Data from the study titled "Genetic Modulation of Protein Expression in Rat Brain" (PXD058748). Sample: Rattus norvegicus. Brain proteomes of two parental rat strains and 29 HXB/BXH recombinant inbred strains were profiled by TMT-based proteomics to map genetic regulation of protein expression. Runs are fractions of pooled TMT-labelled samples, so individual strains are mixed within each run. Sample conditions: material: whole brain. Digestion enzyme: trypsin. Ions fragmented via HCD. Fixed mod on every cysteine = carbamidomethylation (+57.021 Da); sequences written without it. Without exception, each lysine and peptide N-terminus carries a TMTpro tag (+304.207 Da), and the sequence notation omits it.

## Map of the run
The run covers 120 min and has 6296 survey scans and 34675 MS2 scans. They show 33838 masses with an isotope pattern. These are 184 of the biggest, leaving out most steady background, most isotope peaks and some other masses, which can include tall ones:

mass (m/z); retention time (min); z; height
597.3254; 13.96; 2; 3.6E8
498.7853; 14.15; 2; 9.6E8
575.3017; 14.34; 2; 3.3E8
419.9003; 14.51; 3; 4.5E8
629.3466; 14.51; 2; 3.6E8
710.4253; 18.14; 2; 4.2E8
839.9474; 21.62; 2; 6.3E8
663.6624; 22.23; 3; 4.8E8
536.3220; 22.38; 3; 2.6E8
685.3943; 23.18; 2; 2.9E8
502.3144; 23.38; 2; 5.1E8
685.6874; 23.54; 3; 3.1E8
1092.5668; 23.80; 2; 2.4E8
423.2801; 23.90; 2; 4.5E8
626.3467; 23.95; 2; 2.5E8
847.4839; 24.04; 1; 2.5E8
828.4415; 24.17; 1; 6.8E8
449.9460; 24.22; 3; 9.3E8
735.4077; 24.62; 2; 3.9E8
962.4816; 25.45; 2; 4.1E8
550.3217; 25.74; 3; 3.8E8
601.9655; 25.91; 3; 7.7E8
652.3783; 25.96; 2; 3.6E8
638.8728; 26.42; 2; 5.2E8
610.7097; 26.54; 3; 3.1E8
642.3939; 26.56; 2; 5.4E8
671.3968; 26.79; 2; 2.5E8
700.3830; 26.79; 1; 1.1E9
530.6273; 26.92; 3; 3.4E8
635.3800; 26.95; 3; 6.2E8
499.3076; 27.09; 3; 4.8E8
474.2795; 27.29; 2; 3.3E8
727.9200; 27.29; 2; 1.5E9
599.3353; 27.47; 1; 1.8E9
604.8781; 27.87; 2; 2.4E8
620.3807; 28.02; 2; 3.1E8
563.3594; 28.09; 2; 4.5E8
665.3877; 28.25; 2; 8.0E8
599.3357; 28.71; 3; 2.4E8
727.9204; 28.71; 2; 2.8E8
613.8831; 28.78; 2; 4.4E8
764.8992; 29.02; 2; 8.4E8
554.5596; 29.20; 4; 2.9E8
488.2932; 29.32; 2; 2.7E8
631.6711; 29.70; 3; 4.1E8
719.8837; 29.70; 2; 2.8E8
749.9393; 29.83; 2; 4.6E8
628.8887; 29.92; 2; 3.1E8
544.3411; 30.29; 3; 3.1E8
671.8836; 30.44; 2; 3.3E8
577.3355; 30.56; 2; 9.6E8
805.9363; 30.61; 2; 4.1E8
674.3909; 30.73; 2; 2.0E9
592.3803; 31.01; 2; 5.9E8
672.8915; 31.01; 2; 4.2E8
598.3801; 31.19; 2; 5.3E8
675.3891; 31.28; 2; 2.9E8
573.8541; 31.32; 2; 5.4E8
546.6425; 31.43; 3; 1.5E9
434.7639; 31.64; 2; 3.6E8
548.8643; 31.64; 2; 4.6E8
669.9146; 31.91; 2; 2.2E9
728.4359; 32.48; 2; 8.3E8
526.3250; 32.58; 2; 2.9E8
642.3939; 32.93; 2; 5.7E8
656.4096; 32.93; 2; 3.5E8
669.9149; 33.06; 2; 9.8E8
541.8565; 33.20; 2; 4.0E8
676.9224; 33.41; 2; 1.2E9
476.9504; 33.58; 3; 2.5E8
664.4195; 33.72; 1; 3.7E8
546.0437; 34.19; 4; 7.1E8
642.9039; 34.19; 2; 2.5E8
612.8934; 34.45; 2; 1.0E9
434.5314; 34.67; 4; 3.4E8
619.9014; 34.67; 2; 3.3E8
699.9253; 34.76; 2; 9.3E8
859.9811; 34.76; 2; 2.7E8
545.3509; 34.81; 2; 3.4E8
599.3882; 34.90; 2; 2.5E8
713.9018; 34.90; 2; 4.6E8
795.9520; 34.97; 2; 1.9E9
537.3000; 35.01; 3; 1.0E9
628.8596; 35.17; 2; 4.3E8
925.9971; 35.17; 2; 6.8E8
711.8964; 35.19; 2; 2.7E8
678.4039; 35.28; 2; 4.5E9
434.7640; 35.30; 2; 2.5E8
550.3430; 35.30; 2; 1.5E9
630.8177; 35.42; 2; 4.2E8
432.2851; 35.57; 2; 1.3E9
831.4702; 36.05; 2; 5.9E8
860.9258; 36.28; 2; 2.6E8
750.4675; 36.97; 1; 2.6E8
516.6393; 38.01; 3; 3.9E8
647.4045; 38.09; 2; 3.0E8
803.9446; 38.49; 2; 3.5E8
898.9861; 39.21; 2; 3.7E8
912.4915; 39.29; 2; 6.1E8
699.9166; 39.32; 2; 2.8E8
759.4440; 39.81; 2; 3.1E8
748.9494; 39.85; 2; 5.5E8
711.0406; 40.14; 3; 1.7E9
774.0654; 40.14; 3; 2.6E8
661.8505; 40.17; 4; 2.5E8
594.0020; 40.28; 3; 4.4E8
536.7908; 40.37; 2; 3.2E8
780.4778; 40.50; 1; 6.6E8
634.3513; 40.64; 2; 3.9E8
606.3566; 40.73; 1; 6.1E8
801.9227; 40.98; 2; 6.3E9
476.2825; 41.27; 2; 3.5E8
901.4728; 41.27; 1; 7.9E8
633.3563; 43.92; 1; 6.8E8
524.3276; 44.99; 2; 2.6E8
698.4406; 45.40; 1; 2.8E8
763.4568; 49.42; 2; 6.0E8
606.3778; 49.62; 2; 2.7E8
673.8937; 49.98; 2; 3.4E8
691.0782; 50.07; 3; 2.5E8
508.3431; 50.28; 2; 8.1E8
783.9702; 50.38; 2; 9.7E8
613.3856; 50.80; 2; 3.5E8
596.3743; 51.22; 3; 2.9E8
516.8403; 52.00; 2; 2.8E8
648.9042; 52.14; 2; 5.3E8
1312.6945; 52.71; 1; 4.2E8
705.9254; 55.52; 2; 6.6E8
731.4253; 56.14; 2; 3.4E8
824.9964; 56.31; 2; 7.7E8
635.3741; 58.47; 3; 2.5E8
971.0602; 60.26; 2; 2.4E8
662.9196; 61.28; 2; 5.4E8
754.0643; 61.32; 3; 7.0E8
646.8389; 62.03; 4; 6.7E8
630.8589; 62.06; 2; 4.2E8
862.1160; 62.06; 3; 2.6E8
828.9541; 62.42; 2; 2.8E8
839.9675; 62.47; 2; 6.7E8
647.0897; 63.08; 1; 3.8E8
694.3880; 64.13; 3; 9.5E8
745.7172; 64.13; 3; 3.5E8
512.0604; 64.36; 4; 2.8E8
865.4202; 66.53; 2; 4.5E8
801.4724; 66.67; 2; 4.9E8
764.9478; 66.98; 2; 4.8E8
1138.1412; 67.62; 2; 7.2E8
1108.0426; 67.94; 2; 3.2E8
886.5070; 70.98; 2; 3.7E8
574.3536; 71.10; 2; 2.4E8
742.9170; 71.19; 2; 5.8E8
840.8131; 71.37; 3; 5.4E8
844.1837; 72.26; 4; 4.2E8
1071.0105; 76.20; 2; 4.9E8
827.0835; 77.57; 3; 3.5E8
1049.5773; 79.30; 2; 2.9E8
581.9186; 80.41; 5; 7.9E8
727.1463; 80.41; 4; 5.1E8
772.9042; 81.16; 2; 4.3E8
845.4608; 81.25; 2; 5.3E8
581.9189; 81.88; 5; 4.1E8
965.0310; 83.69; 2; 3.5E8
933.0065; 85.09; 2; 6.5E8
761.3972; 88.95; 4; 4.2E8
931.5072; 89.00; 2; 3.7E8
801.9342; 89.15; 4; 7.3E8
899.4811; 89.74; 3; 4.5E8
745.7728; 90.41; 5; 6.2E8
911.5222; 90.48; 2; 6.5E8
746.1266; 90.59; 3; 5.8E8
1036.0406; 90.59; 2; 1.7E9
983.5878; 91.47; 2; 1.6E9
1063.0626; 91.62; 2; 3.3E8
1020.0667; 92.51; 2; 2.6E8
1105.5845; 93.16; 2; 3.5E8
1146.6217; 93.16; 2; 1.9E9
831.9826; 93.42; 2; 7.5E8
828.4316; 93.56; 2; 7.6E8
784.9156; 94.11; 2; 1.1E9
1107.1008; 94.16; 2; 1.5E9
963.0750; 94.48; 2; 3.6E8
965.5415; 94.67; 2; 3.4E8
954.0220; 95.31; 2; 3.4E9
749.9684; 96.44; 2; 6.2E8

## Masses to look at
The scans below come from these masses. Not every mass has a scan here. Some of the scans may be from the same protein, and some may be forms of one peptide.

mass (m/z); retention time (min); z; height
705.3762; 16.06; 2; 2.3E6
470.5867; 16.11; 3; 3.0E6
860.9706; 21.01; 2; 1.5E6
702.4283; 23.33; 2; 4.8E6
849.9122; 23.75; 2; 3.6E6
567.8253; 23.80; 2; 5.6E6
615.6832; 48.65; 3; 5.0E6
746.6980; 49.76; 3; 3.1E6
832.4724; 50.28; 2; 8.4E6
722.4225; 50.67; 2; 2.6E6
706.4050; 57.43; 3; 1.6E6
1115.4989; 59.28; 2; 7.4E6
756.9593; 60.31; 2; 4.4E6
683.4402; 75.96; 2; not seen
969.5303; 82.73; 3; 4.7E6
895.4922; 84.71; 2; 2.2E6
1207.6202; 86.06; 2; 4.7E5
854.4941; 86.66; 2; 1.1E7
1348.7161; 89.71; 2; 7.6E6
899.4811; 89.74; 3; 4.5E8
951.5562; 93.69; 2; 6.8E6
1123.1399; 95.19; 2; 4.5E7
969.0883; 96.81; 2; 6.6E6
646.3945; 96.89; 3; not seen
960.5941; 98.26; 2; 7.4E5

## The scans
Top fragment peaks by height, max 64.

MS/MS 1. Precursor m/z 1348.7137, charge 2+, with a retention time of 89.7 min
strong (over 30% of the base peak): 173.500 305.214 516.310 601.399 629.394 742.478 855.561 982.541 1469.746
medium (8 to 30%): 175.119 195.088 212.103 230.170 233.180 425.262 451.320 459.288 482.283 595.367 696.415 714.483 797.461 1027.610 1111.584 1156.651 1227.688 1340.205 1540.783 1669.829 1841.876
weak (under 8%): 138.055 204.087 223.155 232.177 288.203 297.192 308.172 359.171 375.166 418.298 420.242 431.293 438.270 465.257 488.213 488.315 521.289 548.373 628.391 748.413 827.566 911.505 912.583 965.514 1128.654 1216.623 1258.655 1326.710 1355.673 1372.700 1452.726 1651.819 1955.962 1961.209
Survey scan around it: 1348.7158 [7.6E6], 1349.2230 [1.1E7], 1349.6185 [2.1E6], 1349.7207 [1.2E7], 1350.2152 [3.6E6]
Call: PGGLLLGDEAPNFEANTTIGHIR [99%]
Source protein: Peroxiredoxin-6 (Prdx6, O35244)
Peak labels: {"y1": 175.12, "y2": 288.20, "y3": 425.26, "y4": 482.28, "y5": 595.37, "y6": 696.42, "y7": 797.46, "y8": 911.51, "y9": 982.54, "y10": 1111.58, "y11": 1258.66, "y12": 1372.70, "y13": 1469.75, "y14": 1540.78, "y15": 1669.83, "y17": 1841.88, "b2": 459.29, "b3": 516.31, "b4": 629.39, "b5": 742.48, "b6": 855.56, "b7": 912.58, "b8": 1027.61, "b9": 1156.65, "b10": 1227.69, "y4-NH3": 465.26, "y9-NH3": 965.51, "y12-NH3": 1355.67, "y13-NH3": 1452.73, "y15-H2O": 1651.82, "a2": 431.29, "a3": 488.32, "a4": 601.40, "a5": 714.48, "a6": 827.57, "a9": 1128.65, "p-NH3++": 1340.21, "int GH": 195.09, "int PN": 212.10, "int IGH": 308.17, "int PNF": 359.17, "int PNFE": 488.21, "tag ion": 305.21}

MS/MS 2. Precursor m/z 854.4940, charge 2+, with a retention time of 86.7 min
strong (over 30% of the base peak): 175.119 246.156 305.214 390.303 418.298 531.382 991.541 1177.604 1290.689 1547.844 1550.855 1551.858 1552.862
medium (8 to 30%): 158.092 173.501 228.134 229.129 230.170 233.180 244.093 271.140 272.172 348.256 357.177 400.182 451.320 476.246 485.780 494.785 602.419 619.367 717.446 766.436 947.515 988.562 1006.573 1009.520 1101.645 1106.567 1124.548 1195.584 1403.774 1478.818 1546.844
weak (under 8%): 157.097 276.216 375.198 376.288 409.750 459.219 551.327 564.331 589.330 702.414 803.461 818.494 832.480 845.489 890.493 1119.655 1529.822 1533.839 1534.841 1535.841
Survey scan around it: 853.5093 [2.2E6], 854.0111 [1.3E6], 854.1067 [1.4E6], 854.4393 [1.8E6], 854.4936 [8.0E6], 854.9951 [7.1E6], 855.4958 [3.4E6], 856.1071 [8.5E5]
Call: LIADTSTIITEAR [99%]
Source protein: MTCL family member 3 (Mtcl3, A0ABK0L8H3)
Peak labels: {"y1": 175.12, "y2": 246.16, "y3": 375.20, "y4": 476.25, "y5": 589.33, "y6": 702.41, "y7": 803.46, "y8": 890.49, "y9": 991.54, "y10": 1106.57, "y11": 1177.60, "y12": 1290.69, "b1": 418.30, "b2": 531.38, "b3": 602.42, "b4": 717.45, "b5": 818.49, "b7": 1006.57, "b8": 1119.66, "y1-NH3": 158.09, "y2-NH3": 229.13, "y4-NH3": 459.22, "b7-H2O": 988.56, "b8-H2O": 1101.65, "a1": 390.30, "p-H2O++": 845.49, "tag ion": 305.21}

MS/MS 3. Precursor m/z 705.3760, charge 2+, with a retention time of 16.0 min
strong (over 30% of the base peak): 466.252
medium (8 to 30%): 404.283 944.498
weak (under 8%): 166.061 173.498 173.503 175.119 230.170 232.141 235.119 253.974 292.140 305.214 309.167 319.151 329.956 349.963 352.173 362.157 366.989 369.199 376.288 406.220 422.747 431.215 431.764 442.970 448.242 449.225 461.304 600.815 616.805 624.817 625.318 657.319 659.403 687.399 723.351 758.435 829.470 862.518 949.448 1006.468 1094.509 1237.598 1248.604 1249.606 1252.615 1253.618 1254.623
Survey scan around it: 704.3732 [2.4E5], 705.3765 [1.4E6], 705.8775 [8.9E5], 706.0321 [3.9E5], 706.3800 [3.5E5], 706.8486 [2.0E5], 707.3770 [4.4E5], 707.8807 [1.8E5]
Call: VGPEAADPHGR [99%]
Source protein: Synaptotagmin-3 (Syt3, P40748)
Peak labels: {"y1": 175.12, "y2": 232.14, "y3": 369.20, "y4": 466.25, "y7": 723.35, "y9": 949.45, "y10": 1006.47, "b1": 404.28, "b2": 461.30, "b4": 687.40, "b5": 758.44, "b6": 829.47, "b7": 944.50, "y3-NH3": 352.17, "y4-H2O": 448.24, "y4-NH3": 449.23, "a1": 376.29, "a4": 659.40, "int PH": 235.12, "int PHG": 292.14, "tag ion": 305.21}

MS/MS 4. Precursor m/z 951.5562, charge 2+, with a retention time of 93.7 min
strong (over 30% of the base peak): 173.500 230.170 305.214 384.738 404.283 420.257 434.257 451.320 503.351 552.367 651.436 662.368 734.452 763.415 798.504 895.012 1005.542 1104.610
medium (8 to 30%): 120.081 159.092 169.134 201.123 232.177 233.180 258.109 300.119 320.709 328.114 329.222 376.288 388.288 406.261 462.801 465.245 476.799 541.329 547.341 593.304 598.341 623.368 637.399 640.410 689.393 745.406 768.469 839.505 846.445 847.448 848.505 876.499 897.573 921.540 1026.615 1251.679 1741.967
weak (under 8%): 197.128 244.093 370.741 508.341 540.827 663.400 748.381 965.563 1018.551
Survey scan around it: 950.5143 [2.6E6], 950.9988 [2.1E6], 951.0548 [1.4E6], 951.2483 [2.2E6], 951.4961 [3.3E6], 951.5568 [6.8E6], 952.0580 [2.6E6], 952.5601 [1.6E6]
Call: ELDTIEVFVTK [99%]
Source protein: Alpha/beta hydrolase domain-containing protein 17A (Abhd17a, Q5XIJ5)
Peak labels: {"y1": 451.32, "y2": 552.37, "y3": 651.44, "y4": 798.50, "y5": 897.57, "y6": 1026.62, "b1": 434.26, "b2": 547.34, "b3": 662.37, "b4": 763.42, "b5": 876.50, "b6": 1005.54, "b7": 1104.61, "b8": 1251.68, "b4-H2O": 745.41, "a1": 406.26, "a5": 848.51, "int VT": 201.12, "immonium F": 120.08, "tag ion": 305.21}

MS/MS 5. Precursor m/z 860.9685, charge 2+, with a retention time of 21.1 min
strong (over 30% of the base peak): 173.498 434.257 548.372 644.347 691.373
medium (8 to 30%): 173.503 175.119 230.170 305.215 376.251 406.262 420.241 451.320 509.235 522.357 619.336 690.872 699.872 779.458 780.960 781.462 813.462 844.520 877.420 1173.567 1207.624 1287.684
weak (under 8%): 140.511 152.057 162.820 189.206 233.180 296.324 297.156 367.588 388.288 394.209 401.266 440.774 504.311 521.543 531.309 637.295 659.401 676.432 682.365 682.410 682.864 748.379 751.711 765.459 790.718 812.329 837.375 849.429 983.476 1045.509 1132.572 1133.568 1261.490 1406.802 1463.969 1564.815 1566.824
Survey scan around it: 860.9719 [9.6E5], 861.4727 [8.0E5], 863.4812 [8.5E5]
Call: AQDEEPAQPK [99%]
Source protein: Family with sequence similarity 184, member B (Fam184b, A0ABK0LNU1)
Peak labels: {"y1": 451.32, "y2": 548.37, "y3": 676.43, "y5": 844.52, "b1": 376.25, "b2": 504.31, "b3": 619.34, "b4": 748.38, "b5": 877.42, "b7": 1045.51, "b8": 1173.57, "y3-NH3": 659.40, "a5": 849.43, "int PAQ": 297.16, "int PAQP": 394.21, "tag ion": 305.22}

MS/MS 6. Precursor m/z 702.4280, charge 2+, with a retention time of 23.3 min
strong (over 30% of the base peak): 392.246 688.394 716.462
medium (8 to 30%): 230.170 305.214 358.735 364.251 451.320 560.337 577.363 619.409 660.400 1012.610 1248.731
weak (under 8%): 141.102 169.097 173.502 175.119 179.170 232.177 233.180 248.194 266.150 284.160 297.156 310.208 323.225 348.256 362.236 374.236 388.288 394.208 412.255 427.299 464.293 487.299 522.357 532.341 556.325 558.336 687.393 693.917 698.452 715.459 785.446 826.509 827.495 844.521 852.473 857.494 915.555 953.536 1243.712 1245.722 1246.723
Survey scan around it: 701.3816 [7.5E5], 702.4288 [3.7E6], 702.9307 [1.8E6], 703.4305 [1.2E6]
Call: SPAQPPAK [99%]
Source protein: Protein piccolo (Pclo, Q9JKS6)
Peak labels: {"y1": 451.32, "y2": 522.36, "y3": 619.41, "y4": 716.46, "y4++": 358.74, "y5": 844.52, "y6": 915.56, "y7": 1012.61, "b1": 392.25, "b3": 560.34, "b4": 688.39, "b5": 785.45, "b7": 953.54, "y4-H2O": 698.45, "y5-NH3": 827.50, "a1": 364.25, "a3": 532.34, "a4": 660.40, "p-NH3++": 693.92, "int PA-CO": 141.10, "int PA": 169.10, "int PPA": 266.15, "int PAQ": 297.16, "int PAQP": 394.21, "tag ion": 305.21}

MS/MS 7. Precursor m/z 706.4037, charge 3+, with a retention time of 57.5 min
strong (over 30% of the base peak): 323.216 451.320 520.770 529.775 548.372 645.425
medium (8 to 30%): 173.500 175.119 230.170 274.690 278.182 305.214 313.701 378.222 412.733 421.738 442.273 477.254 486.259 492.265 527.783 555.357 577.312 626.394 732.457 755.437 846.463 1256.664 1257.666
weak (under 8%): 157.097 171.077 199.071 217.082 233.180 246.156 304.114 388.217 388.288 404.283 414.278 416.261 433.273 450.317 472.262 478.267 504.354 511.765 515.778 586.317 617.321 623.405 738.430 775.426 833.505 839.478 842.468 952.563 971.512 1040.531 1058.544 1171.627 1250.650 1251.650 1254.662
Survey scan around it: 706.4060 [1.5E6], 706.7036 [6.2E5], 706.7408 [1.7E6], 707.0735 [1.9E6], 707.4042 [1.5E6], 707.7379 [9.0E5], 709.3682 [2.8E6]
Call: HLAESESLLTSPPK [90%]
Source protein: E3 ubiquitin-protein ligase TRIP12 (Trip12, F1LP64)
Peak labels: {"y1": 451.32, "y2": 548.37, "y2++": 274.69, "y3": 645.43, "y3++": 323.22, "y4": 732.46, "y5": 833.51, "b1": 442.27, "b2": 555.36, "b2++": 278.18, "b3": 626.39, "b3++": 313.70, "b4": 755.44, "b4++": 378.22, "b5": 842.47, "b5++": 421.74, "b6": 971.51, "b6++": 486.26, "b7": 1058.54, "b7++": 529.78, "b8": 1171.63, "b8++": 586.32, "b5-H2O++": 412.73, "b6-H2O++": 477.25, "b7-H2O": 1040.53, "b7-H2O++": 520.77, "b8-H2O++": 577.31, "a1": 414.28, "int ES-H2O": 199.07, "int ES": 217.08, "int SES": 304.11, "tag ion": 305.21}

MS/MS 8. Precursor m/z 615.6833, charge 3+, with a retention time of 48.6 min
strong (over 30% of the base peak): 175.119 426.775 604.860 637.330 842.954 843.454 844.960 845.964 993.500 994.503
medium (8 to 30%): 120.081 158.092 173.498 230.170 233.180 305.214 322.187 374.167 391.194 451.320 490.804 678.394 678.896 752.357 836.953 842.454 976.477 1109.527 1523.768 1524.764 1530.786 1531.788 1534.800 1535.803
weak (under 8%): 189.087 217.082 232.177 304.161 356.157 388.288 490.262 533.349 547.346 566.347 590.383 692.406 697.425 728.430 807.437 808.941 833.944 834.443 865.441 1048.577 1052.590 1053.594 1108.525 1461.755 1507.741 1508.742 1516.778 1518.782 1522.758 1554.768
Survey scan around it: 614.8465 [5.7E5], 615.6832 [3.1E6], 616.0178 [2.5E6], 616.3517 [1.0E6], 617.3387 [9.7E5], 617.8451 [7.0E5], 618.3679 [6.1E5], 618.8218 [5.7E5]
Call: KDQLDFVSER [99%]
Source protein: Dmx-like 2 (Dmxl2, F1M3W5)
Peak labels: {"y1": 175.12, "y2": 304.16, "y3": 391.19, "y4": 490.26, "y5": 637.33, "y6": 752.36, "y7": 865.44, "y8": 993.50, "y9": 1108.53, "b2++": 426.78, "b3++": 490.80, "b4++": 547.35, "b5++": 604.86, "b6++": 678.39, "y1-NH3": 158.09, "y3-NH3": 374.17, "y8-NH3": 976.48, "int SE-CO": 189.09, "int SE": 217.08, "immonium F": 120.08, "tag ion": 305.21, "b6++ iso1": 678.90, "y8 iso1": 994.50, "y9 iso1": 1109.53}

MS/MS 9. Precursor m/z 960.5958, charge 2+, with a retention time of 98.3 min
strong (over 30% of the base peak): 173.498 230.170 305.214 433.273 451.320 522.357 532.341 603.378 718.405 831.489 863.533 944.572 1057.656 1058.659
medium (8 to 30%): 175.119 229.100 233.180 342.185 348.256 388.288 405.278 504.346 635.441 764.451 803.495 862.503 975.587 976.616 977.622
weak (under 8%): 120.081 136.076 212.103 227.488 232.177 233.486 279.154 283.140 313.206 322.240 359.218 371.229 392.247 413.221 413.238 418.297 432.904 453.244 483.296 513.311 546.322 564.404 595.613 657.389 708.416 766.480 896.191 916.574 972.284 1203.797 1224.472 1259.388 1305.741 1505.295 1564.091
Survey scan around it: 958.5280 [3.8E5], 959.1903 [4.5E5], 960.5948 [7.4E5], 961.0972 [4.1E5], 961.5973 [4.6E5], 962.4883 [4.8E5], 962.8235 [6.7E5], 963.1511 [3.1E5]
Call: QVADIILPMLAK [99%]
Source protein: Huntingtin (Htt, P51111)
Peak labels: {"y1": 451.32, "y2": 522.36, "y3": 635.44, "y4": 766.48, "y5": 863.53, "y6": 976.62, "b1": 433.27, "b2": 532.34, "b3": 603.38, "b4": 718.41, "b5": 831.49, "b6": 944.57, "b7": 1057.66, "a1": 405.28, "a2": 504.35, "a5": 803.50, "a6": 916.57, "int PM": 229.10, "int LPM": 342.19, "int PMLA": 413.22, "int ADII": 413.24, "tag ion": 305.21, "b7 iso1": 1058.66}

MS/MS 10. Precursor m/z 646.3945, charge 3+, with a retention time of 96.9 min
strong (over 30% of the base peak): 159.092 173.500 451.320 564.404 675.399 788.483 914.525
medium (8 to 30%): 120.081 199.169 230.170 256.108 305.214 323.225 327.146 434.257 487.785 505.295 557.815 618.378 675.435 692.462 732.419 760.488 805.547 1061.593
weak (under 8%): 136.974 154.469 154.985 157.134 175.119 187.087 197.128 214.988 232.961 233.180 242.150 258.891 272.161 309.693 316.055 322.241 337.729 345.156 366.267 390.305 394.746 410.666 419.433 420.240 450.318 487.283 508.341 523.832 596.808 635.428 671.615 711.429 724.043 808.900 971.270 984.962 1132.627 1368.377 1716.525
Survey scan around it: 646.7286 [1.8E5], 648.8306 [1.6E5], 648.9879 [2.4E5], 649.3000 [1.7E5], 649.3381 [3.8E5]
Call: EALGLWSALQLK [99%]
Source protein: protein-ribulosamine 3-kinase (Fn3krp, F7F739)
Peak labels: {"y1": 451.32, "y2": 564.40, "y3": 692.46, "y4": 805.55, "b1": 434.26, "b2": 505.30, "b3": 618.38, "b4": 675.40, "b5": 788.48, "b7": 1061.59, "b8": 1132.63, "y3-NH3": 675.44, "b2-H2O": 487.28, "a5": 760.49, "int LQ": 242.15, "int SAL": 272.16, "int WSA-H2O": 327.15, "int WSA": 345.16, "immonium W": 159.09, "tag ion": 305.21}

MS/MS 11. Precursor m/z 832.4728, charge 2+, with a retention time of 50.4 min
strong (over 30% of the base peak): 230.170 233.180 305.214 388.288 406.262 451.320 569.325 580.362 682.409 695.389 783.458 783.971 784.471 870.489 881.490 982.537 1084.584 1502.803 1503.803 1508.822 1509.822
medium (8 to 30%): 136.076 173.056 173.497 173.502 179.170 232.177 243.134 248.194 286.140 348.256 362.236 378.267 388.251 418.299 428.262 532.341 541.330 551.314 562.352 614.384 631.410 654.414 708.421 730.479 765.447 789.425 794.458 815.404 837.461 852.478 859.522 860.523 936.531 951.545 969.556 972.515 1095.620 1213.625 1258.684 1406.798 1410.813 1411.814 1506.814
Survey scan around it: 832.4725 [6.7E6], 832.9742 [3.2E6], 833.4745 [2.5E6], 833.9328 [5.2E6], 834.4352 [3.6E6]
Call: TYLTSVDEK [99%]
Source protein: Apolipoprotein C-II (Apoc2, G3V8D4)
Peak labels: {"y1": 451.32, "y2": 580.36, "y3": 695.39, "y4": 794.46, "y5": 881.49, "y6": 982.54, "y7": 1095.62, "y8": 1258.68, "b1": 406.26, "b2": 569.33, "b3": 682.41, "b4": 783.46, "b5": 870.49, "b6": 969.56, "b7": 1084.58, "b8": 1213.63, "y2-H2O": 562.35, "b2-H2O": 551.31, "b4-H2O": 765.45, "b5-H2O": 852.48, "b6-H2O": 951.55, "a1": 378.27, "a2": 541.33, "a3": 654.41, "immonium Y": 136.08, "tag ion": 305.21}

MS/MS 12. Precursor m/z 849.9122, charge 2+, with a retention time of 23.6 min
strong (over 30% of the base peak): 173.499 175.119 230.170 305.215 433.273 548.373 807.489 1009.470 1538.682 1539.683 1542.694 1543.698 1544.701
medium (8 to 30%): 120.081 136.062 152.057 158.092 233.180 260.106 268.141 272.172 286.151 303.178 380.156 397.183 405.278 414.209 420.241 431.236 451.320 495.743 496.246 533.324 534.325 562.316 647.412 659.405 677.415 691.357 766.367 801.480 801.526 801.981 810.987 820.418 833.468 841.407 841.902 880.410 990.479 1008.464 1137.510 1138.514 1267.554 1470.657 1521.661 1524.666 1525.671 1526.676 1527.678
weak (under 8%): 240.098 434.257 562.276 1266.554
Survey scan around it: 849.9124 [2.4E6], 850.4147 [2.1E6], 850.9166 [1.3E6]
Call: QEEQNGFMQQR [99%]
Source protein: Protein piccolo (Pclo, Q9JKS6)
Peak labels: {"y1": 175.12, "y2": 303.18, "y3": 431.24, "y4": 562.28, "y6": 766.37, "y7": 880.41, "y8": 1008.46, "y9": 1137.51, "y10": 1266.55, "b1": 433.27, "b2": 562.32, "b3": 691.36, "b6": 990.48, "y1-NH3": 158.09, "y2-NH3": 286.15, "y3-NH3": 414.21, "a1": 405.28, "a2": 534.33, "p-NH3++": 841.41, "immonium F": 120.08, "tag ion": 305.22, "p-NH3++ iso1": 841.90}

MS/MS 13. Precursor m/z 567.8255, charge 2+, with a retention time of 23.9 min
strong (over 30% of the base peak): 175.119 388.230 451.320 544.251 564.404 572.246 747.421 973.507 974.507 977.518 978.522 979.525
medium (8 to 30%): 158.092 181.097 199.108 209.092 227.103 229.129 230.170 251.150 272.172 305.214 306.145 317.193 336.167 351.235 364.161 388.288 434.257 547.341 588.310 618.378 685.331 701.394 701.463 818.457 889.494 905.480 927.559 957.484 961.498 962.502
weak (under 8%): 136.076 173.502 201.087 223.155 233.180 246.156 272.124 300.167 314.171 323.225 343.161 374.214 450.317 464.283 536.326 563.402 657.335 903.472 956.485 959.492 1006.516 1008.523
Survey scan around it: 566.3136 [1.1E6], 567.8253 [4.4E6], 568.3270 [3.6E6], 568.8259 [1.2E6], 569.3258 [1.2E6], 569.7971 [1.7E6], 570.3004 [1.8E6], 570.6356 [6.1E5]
Call: ELAEAAAR [99%]
Source protein: G protein-activated inward rectifier potassium channel 3 (Kcnj9, Q63511)
Peak labels: {"y1": 175.12, "y2": 246.16, "y3": 317.19, "y4": 388.23, "y6": 588.31, "y7": 701.39, "b1": 434.26, "b2": 547.34, "b3": 618.38, "b4": 747.42, "b5": 818.46, "b6": 889.49, "y1-NH3": 158.09, "y2-NH3": 229.13, "y3-NH3": 300.17, "int AEA": 272.12, "int LAE": 314.17, "int AEAA": 343.16, "tag ion": 305.21}

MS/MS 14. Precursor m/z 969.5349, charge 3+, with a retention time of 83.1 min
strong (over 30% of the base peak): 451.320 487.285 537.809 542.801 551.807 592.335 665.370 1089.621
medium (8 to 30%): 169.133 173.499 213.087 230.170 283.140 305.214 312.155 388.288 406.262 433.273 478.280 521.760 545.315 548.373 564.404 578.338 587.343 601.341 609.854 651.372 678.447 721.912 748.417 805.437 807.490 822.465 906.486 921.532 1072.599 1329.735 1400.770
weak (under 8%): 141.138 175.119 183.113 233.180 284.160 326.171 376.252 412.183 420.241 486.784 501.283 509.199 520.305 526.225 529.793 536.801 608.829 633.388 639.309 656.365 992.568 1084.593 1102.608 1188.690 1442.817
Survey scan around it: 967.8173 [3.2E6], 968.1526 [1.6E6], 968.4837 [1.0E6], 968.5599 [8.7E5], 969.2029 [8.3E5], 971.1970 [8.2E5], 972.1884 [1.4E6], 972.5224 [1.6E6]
Call: TNLDGM[Oxidation]ITVQLPDVPANENIK [99%]
Source protein: protein-tyrosine-phosphatase (Ptprd, A0ABK0LD14)
Peak labels: {"y1": 451.32, "y2": 564.40, "y3": 678.45, "y4": 807.49, "y5": 921.53, "y6": 992.57, "y7": 1089.62, "y7++": 545.32, "y8": 1188.69, "y10": 1400.77, "b1": 406.26, "b2": 520.31, "b3": 633.39, "b4": 748.42, "b5": 805.44, "y7-NH3": 1072.60, "y7-NH3++": 536.80, "b8-CH4SO": 1102.61, "b10-CH4SO": 1329.74, "b11-CH4SO": 1442.82, "int PAN": 283.14, "int PDV": 312.16, "int LPD": 326.17, "int PANE": 412.18, "int PANEN": 526.23, "int PANENI": 639.31, "tag ion": 305.21}

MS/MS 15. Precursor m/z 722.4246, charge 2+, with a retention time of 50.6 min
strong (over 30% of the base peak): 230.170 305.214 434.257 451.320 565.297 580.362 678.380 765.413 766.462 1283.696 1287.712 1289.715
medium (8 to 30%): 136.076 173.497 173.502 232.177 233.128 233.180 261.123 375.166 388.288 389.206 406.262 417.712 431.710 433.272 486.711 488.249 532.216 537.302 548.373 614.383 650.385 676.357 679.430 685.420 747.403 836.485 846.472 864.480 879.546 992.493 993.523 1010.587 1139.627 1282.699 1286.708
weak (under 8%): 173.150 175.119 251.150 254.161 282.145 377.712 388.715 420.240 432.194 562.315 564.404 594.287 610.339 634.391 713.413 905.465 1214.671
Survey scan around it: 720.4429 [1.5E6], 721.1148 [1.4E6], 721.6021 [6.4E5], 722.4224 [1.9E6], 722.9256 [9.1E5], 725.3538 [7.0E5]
Call: EMLSVEK [99%]
Source protein: Structural maintenance of chromosomes protein 1A (Smc1a, Q9Z1M9)
Peak labels: {"y1": 451.32, "y2": 580.36, "y3": 679.43, "y4": 766.46, "y5": 879.55, "y6": 1010.59, "b1": 434.26, "b2": 565.30, "b3": 678.38, "b4": 765.41, "b5": 864.48, "b6": 993.52, "b4-H2O": 747.40, "b5-H2O": 846.47, "a1": 406.26, "a2": 537.30, "a3": 650.39, "a5": 836.49, "p-H2O++": 713.41, "tag ion": 305.21}

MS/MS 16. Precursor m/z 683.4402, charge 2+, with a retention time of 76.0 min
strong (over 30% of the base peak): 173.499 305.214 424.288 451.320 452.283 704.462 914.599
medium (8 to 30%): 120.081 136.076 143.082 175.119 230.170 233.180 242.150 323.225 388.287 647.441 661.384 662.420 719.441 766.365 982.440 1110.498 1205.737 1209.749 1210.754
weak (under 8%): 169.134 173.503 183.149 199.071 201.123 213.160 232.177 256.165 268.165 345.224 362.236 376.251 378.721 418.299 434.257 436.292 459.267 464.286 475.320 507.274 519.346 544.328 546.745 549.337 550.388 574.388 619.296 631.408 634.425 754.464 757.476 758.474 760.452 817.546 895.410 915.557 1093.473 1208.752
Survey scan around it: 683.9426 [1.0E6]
Call: FPLGPVK [99%]
Source protein: Protein piccolo (Pclo, Q9JKS6)
Peak labels: {"y1": 451.32, "y2": 550.39, "y3": 647.44, "y4": 704.46, "y5": 817.55, "y6": 914.60, "b1": 452.28, "b2": 549.34, "b3": 662.42, "b4": 719.44, "b6": 915.56, "a1": 424.29, "a3": 634.43, "int PLG": 268.17, "int PLGPV": 464.29, "immonium F": 120.08, "tag ion": 305.21}

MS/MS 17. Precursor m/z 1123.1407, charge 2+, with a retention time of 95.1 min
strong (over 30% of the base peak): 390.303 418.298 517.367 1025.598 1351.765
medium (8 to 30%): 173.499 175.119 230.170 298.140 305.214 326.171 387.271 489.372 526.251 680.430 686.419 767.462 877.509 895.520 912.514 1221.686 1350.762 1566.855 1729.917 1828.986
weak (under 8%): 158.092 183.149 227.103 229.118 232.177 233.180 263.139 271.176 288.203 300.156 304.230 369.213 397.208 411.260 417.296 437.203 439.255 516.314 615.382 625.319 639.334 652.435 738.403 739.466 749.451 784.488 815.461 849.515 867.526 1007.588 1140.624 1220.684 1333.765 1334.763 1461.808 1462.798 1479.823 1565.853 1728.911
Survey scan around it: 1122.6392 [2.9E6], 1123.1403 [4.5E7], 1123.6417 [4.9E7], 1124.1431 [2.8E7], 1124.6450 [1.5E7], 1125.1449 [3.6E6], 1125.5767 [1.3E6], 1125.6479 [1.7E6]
Call: LVYSQPLDLPEAVEVIR [99%]
Source protein: Dmx-like 2 (Dmxl2, F1M3W5)
Peak labels: {"y1": 175.12, "y2": 288.20, "y3": 387.27, "y4": 516.31, "y5": 615.38, "y6": 686.42, "y7": 815.46, "y8": 912.51, "y9": 1025.60, "y10": 1140.62, "y12": 1350.76, "y14": 1565.85, "y15": 1728.91, "b1": 418.30, "b2": 517.37, "b3": 680.43, "b4": 767.46, "b5": 895.52, "b8": 1220.68, "b9": 1333.77, "y1-NH3": 158.09, "y2-NH3": 271.18, "y9-H2O": 1007.59, "b4-H2O": 749.45, "b5-H2O": 877.51, "a1": 390.30, "a2": 489.37, "a3": 652.44, "a4": 739.47, "a5": 867.53, "int PE": 227.10, "int LD": 229.12, "int VY": 263.14, "int PEA": 298.14, "int EAV": 300.16, "int PLD": 326.17, "int PEAV": 397.21, "int PLDL": 439.26, "int PEAVE": 526.25, "int PEAVEV": 625.32, "tag ion": 305.21, "b8 iso1": 1221.69, "b9 iso1": 1334.76, "y12 iso1": 1351.77}

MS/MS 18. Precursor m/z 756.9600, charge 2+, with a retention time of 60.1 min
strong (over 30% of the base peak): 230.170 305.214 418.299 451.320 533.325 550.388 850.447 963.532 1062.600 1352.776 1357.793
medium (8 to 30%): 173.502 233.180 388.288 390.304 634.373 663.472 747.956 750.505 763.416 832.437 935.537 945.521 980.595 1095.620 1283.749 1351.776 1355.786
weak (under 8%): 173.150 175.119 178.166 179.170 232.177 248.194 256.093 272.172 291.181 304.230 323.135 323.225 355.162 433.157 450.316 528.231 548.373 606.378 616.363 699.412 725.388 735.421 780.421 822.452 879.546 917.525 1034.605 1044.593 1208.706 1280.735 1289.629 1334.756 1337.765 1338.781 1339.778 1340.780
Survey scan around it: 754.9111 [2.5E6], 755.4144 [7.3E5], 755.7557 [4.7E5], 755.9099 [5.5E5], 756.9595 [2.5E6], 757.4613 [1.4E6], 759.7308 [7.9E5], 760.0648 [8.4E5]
Call: LDTESLVK [99%]
Source protein: Huntingtin (Htt, P51111)
Peak labels: {"y1": 451.32, "y2": 550.39, "y3": 663.47, "y4": 750.51, "y5": 879.55, "y6": 980.60, "y7": 1095.62, "b1": 418.30, "b2": 533.33, "b3": 634.37, "b4": 763.42, "b5": 850.45, "b6": 963.53, "b7": 1062.60, "b3-H2O": 616.36, "b5-H2O": 832.44, "b6-H2O": 945.52, "b7-H2O": 1044.59, "a1": 390.30, "a3": 606.38, "a4": 735.42, "a5": 822.45, "a6": 935.54, "a7": 1034.61, "p-H2O++": 747.96, "int DTES": 433.16, "tag ion": 305.21}

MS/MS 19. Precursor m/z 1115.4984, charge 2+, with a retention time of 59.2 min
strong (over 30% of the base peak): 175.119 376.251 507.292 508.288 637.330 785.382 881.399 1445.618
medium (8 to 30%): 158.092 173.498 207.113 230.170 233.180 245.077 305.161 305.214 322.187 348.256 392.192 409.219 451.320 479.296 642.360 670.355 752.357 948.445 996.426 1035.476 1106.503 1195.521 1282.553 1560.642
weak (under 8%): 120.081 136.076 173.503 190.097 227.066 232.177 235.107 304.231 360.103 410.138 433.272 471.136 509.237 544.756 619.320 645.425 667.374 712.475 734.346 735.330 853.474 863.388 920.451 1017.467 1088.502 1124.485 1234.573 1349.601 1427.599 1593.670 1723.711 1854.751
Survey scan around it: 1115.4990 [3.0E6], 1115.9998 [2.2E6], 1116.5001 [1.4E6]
Call: AMYDYSAQDEDEVSFR [99%]
Source protein: Lasp-2 (Nebl, A6JM82)
Peak labels: {"y1": 175.12, "y2": 322.19, "y3": 409.22, "y4": 508.29, "y5": 637.33, "y6": 752.36, "y7": 881.40, "y8": 996.43, "y9": 1124.49, "y10": 1195.52, "y11": 1282.55, "y12": 1445.62, "y13": 1560.64, "y14": 1723.71, "y15": 1854.75, "b1": 376.25, "b2": 507.29, "b3": 670.36, "b4": 785.38, "b5": 948.45, "b6": 1035.48, "b8": 1234.57, "b9": 1349.60, "b11": 1593.67, "y1-NH3": 158.09, "y2-NH3": 305.16, "y3-NH3": 392.19, "y5-H2O": 619.32, "y6-H2O": 734.35, "y6-NH3": 735.33, "y7-H2O": 863.39, "y12-H2O": 1427.60, "b6-H2O": 1017.47, "b7-H2O": 1088.50, "a1": 348.26, "a2": 479.30, "a3": 642.36, "a5": 920.45, "int SF-CO": 207.11, "int DE-H2O": 227.07, "int SF": 235.11, "int DE": 245.08, "int DED": 360.10, "int MYD": 410.14, "immonium F": 120.08, "immonium Y": 136.08, "tag ion": 305.21}

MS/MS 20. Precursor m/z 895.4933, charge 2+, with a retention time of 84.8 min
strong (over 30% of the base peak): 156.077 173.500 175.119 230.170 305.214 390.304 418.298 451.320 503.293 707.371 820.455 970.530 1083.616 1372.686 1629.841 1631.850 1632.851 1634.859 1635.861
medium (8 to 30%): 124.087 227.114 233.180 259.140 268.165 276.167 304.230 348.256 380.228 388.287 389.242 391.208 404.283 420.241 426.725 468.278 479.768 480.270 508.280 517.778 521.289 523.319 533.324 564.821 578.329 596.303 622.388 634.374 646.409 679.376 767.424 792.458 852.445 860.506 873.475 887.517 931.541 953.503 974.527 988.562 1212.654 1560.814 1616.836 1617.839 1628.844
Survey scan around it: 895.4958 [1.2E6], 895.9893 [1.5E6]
Call: ICELPGLAEQVTR [99%]
Source protein: Mitochondrial antiviral-signaling protein (Mavs, Q66HG9)
Peak labels: {"y1": 175.12, "y2": 276.17, "y4": 503.29, "y8": 873.48, "y9": 970.53, "y10": 1083.62, "y11": 1212.65, "y12": 1372.69, "b1": 418.30, "b2": 578.33, "b3": 707.37, "b4": 820.46, "b6": 974.53, "y2-NH3": 259.14, "y9-NH3": 953.50, "a1": 390.30, "a3": 679.38, "a4": 792.46, "int LPG": 268.17, "int PGLAEQ": 596.30, "tag ion": 305.21}

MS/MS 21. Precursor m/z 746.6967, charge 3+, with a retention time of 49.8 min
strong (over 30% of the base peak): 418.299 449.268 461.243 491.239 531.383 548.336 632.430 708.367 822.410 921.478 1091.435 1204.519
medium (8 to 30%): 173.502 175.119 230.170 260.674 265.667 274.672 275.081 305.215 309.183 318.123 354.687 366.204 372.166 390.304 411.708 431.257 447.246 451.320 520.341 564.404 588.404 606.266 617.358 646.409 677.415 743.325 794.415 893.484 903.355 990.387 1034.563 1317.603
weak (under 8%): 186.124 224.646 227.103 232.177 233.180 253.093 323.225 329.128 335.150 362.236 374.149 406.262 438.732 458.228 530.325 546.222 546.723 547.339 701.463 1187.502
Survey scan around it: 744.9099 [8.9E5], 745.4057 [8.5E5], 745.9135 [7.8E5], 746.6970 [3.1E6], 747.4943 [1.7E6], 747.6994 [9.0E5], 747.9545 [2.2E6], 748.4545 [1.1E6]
Call: GSVCNVLLTSCHDGVCR [99%]
Source protein: Dmx-like 2 (Dmxl2, F1M3W5)
Peak labels: {"y1": 175.12, "y2": 335.15, "y4": 491.24, "y5": 606.27, "y6": 743.33, "y6++": 372.17, "y7": 903.36, "y8": 990.39, "y9": 1091.44, "y9++": 546.22, "y10": 1204.52, "y11": 1317.60, "b1": 362.24, "b2": 449.27, "b3": 548.34, "b4": 708.37, "b5": 822.41, "b6": 921.48, "b7": 1034.56, "y2-NH3": 318.12, "y10-NH3": 1187.50, "b2-H2O": 431.26, "b3-H2O": 530.33, "a3": 520.34, "a5": 794.42, "a6": 893.48, "int HD": 253.09, "int CN": 275.08, "int VCN": 374.15, "tag ion": 305.22, "y9++ iso1": 546.72}

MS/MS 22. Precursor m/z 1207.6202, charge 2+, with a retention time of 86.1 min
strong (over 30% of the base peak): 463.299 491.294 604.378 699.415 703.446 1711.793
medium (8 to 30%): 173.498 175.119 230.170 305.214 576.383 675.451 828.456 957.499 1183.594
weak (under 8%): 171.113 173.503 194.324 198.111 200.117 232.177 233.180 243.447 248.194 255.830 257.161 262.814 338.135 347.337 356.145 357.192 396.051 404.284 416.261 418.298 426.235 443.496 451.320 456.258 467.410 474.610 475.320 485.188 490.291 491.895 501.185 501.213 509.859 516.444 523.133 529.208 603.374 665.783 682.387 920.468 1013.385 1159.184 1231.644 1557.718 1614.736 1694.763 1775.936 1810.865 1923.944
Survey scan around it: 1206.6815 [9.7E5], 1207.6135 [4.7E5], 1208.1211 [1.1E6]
Call: WIVPGGGMEPEEEPSVAAVR [99%]
Source protein: Diphosphoinositol polyphosphate phosphohydrolase 1 (Nudt3, Q566C7)
Peak labels: {"y1": 175.12, "y4": 416.26, "y7": 699.42, "y8": 828.46, "y9": 957.50, "y11": 1183.59, "y15": 1557.72, "y16": 1614.74, "y17": 1711.79, "y18": 1810.87, "y19": 1923.94, "b1": 491.29, "b2": 604.38, "b3": 703.45, "b9": 1231.64, "y2-NH3": 257.16, "y7-NH3": 682.39, "y17-NH3": 1694.76, "a1": 463.30, "a2": 576.38, "a3": 675.45, "int VA": 171.11, "int EPE-H2O": 338.14, "int EPE": 356.15, "int PSVAA": 426.24, "int EPEE": 485.19, "int PGGGME": 529.21, "tag ion": 305.21}

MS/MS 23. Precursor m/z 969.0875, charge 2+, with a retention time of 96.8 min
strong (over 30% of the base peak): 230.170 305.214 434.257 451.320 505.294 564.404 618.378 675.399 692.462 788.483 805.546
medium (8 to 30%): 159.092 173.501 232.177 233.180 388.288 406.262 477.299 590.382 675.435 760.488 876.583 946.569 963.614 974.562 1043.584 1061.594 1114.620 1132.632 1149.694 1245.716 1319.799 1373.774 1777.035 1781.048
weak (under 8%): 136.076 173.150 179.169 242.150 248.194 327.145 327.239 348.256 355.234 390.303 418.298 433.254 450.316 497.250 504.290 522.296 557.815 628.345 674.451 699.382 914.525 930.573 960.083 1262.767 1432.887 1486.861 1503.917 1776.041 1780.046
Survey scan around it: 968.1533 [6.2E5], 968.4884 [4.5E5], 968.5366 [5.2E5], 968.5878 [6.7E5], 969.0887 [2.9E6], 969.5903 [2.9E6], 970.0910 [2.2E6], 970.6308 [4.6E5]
The same neutral mass as scan 10, at another charge and at about the same time. Recurring here: that scan's b4, b5, b7, b8, y1, y2, y3 and y4.
Call: EALGLWSALQLK [99%]
Source protein: protein-ribulosamine 3-kinase (Fn3krp, F7F739)
Peak labels: {"y1": 451.32, "y2": 564.40, "y3": 692.46, "y4": 805.55, "y5": 876.58, "y6": 963.61, "y7": 1149.69, "y8": 1262.77, "y9": 1319.80, "y10": 1432.89, "y11": 1503.92, "b1": 434.26, "b2": 505.29, "b3": 618.38, "b4": 675.40, "b5": 788.48, "b6": 974.56, "b7": 1061.59, "b8": 1132.63, "b9": 1245.72, "b10": 1373.77, "b11": 1486.86, "y3-H2O": 674.45, "y3-NH3": 675.44, "b7-H2O": 1043.58, "b8-H2O": 1114.62, "a1": 406.26, "a2": 477.30, "a3": 590.38, "a5": 760.49, "a6": 946.57, "p-H2O++": 960.08, "int LQ": 242.15, "int LQL": 355.23, "immonium W": 159.09, "tag ion": 305.21}

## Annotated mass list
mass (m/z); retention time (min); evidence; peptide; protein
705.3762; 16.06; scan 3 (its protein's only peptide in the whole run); VGPEAADPHGR; Syt3 (rests on one peptide)
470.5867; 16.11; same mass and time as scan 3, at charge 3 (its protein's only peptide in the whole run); VGPEAADPHGR; Syt3 (rests on one peptide)
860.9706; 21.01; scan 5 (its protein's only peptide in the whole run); AQDEEPAQPK; Fam184b (rests on one peptide)
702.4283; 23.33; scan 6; SPAQPPAK; Pclo
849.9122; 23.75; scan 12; QEEQNGFMQQR; Pclo
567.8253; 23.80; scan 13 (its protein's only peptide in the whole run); ELAEAAAR; Kcnj9 (rests on one peptide)
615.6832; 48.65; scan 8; KDQLDFVSER; Dmxl2
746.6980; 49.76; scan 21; GSVCNVLLTSCHDGVCR; Dmxl2
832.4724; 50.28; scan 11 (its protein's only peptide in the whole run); TYLTSVDEK; Apoc2 (rests on one peptide)
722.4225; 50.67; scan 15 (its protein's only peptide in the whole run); EMLSVEK; Smc1a (rests on one peptide)
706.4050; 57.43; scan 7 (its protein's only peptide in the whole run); HLAESESLLTSPPK; Trip12 (rests on one peptide)
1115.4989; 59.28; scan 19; AMYDYSAQDEDEVSFR; Nebl
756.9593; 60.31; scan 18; LDTESLVK; Htt
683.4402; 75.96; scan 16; FPLGPVK; Pclo
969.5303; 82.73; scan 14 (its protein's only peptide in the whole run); TNLDGM[Oxidation]ITVQLPDVPANENIK; Ptprd (rests on one peptide)
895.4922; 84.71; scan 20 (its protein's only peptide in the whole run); ICELPGLAEQVTR; Mavs (rests on one peptide)
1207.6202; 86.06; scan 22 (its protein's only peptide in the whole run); WIVPGGGMEPEEEPSVAAVR; Nudt3 (rests on one peptide)
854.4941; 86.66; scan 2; LIADTSTIITEAR; Mtcl3
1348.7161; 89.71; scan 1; PGGLLLGDEAPNFEANTTIGHIR; Prdx6
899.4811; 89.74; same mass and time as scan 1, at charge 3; PGGLLLGDEAPNFEANTTIGHIR; Prdx6
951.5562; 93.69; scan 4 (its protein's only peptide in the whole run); ELDTIEVFVTK; Abhd17a (rests on one peptide)
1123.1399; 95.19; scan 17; LVYSQPLDLPEAVEVIR; Dmxl2
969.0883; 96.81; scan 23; EALGLWSALQLK; Fn3krp
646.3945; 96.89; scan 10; EALGLWSALQLK; Fn3krp
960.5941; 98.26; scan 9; QVADIILPMLAK; Htt

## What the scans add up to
- Scans 6, 12 and 16: 3 peptides of Protein piccolo (Pclo, Q9JKS6). These scans cover residues 301-308, 339-345 and 1924-1934 of its 5085 residues.
- Scans 8, 17 and 21: 3 peptides of Dmx-like 2 (Dmxl2, F1M3W5). These scans cover residues 250-266, 978-994 and 1922-1931 of its 3056 residues.
- Scans 9 and 18: 2 peptides of Huntingtin (Htt, P51111). These scans cover residues 1580-1591 and 2862-2869 of its 3110 residues.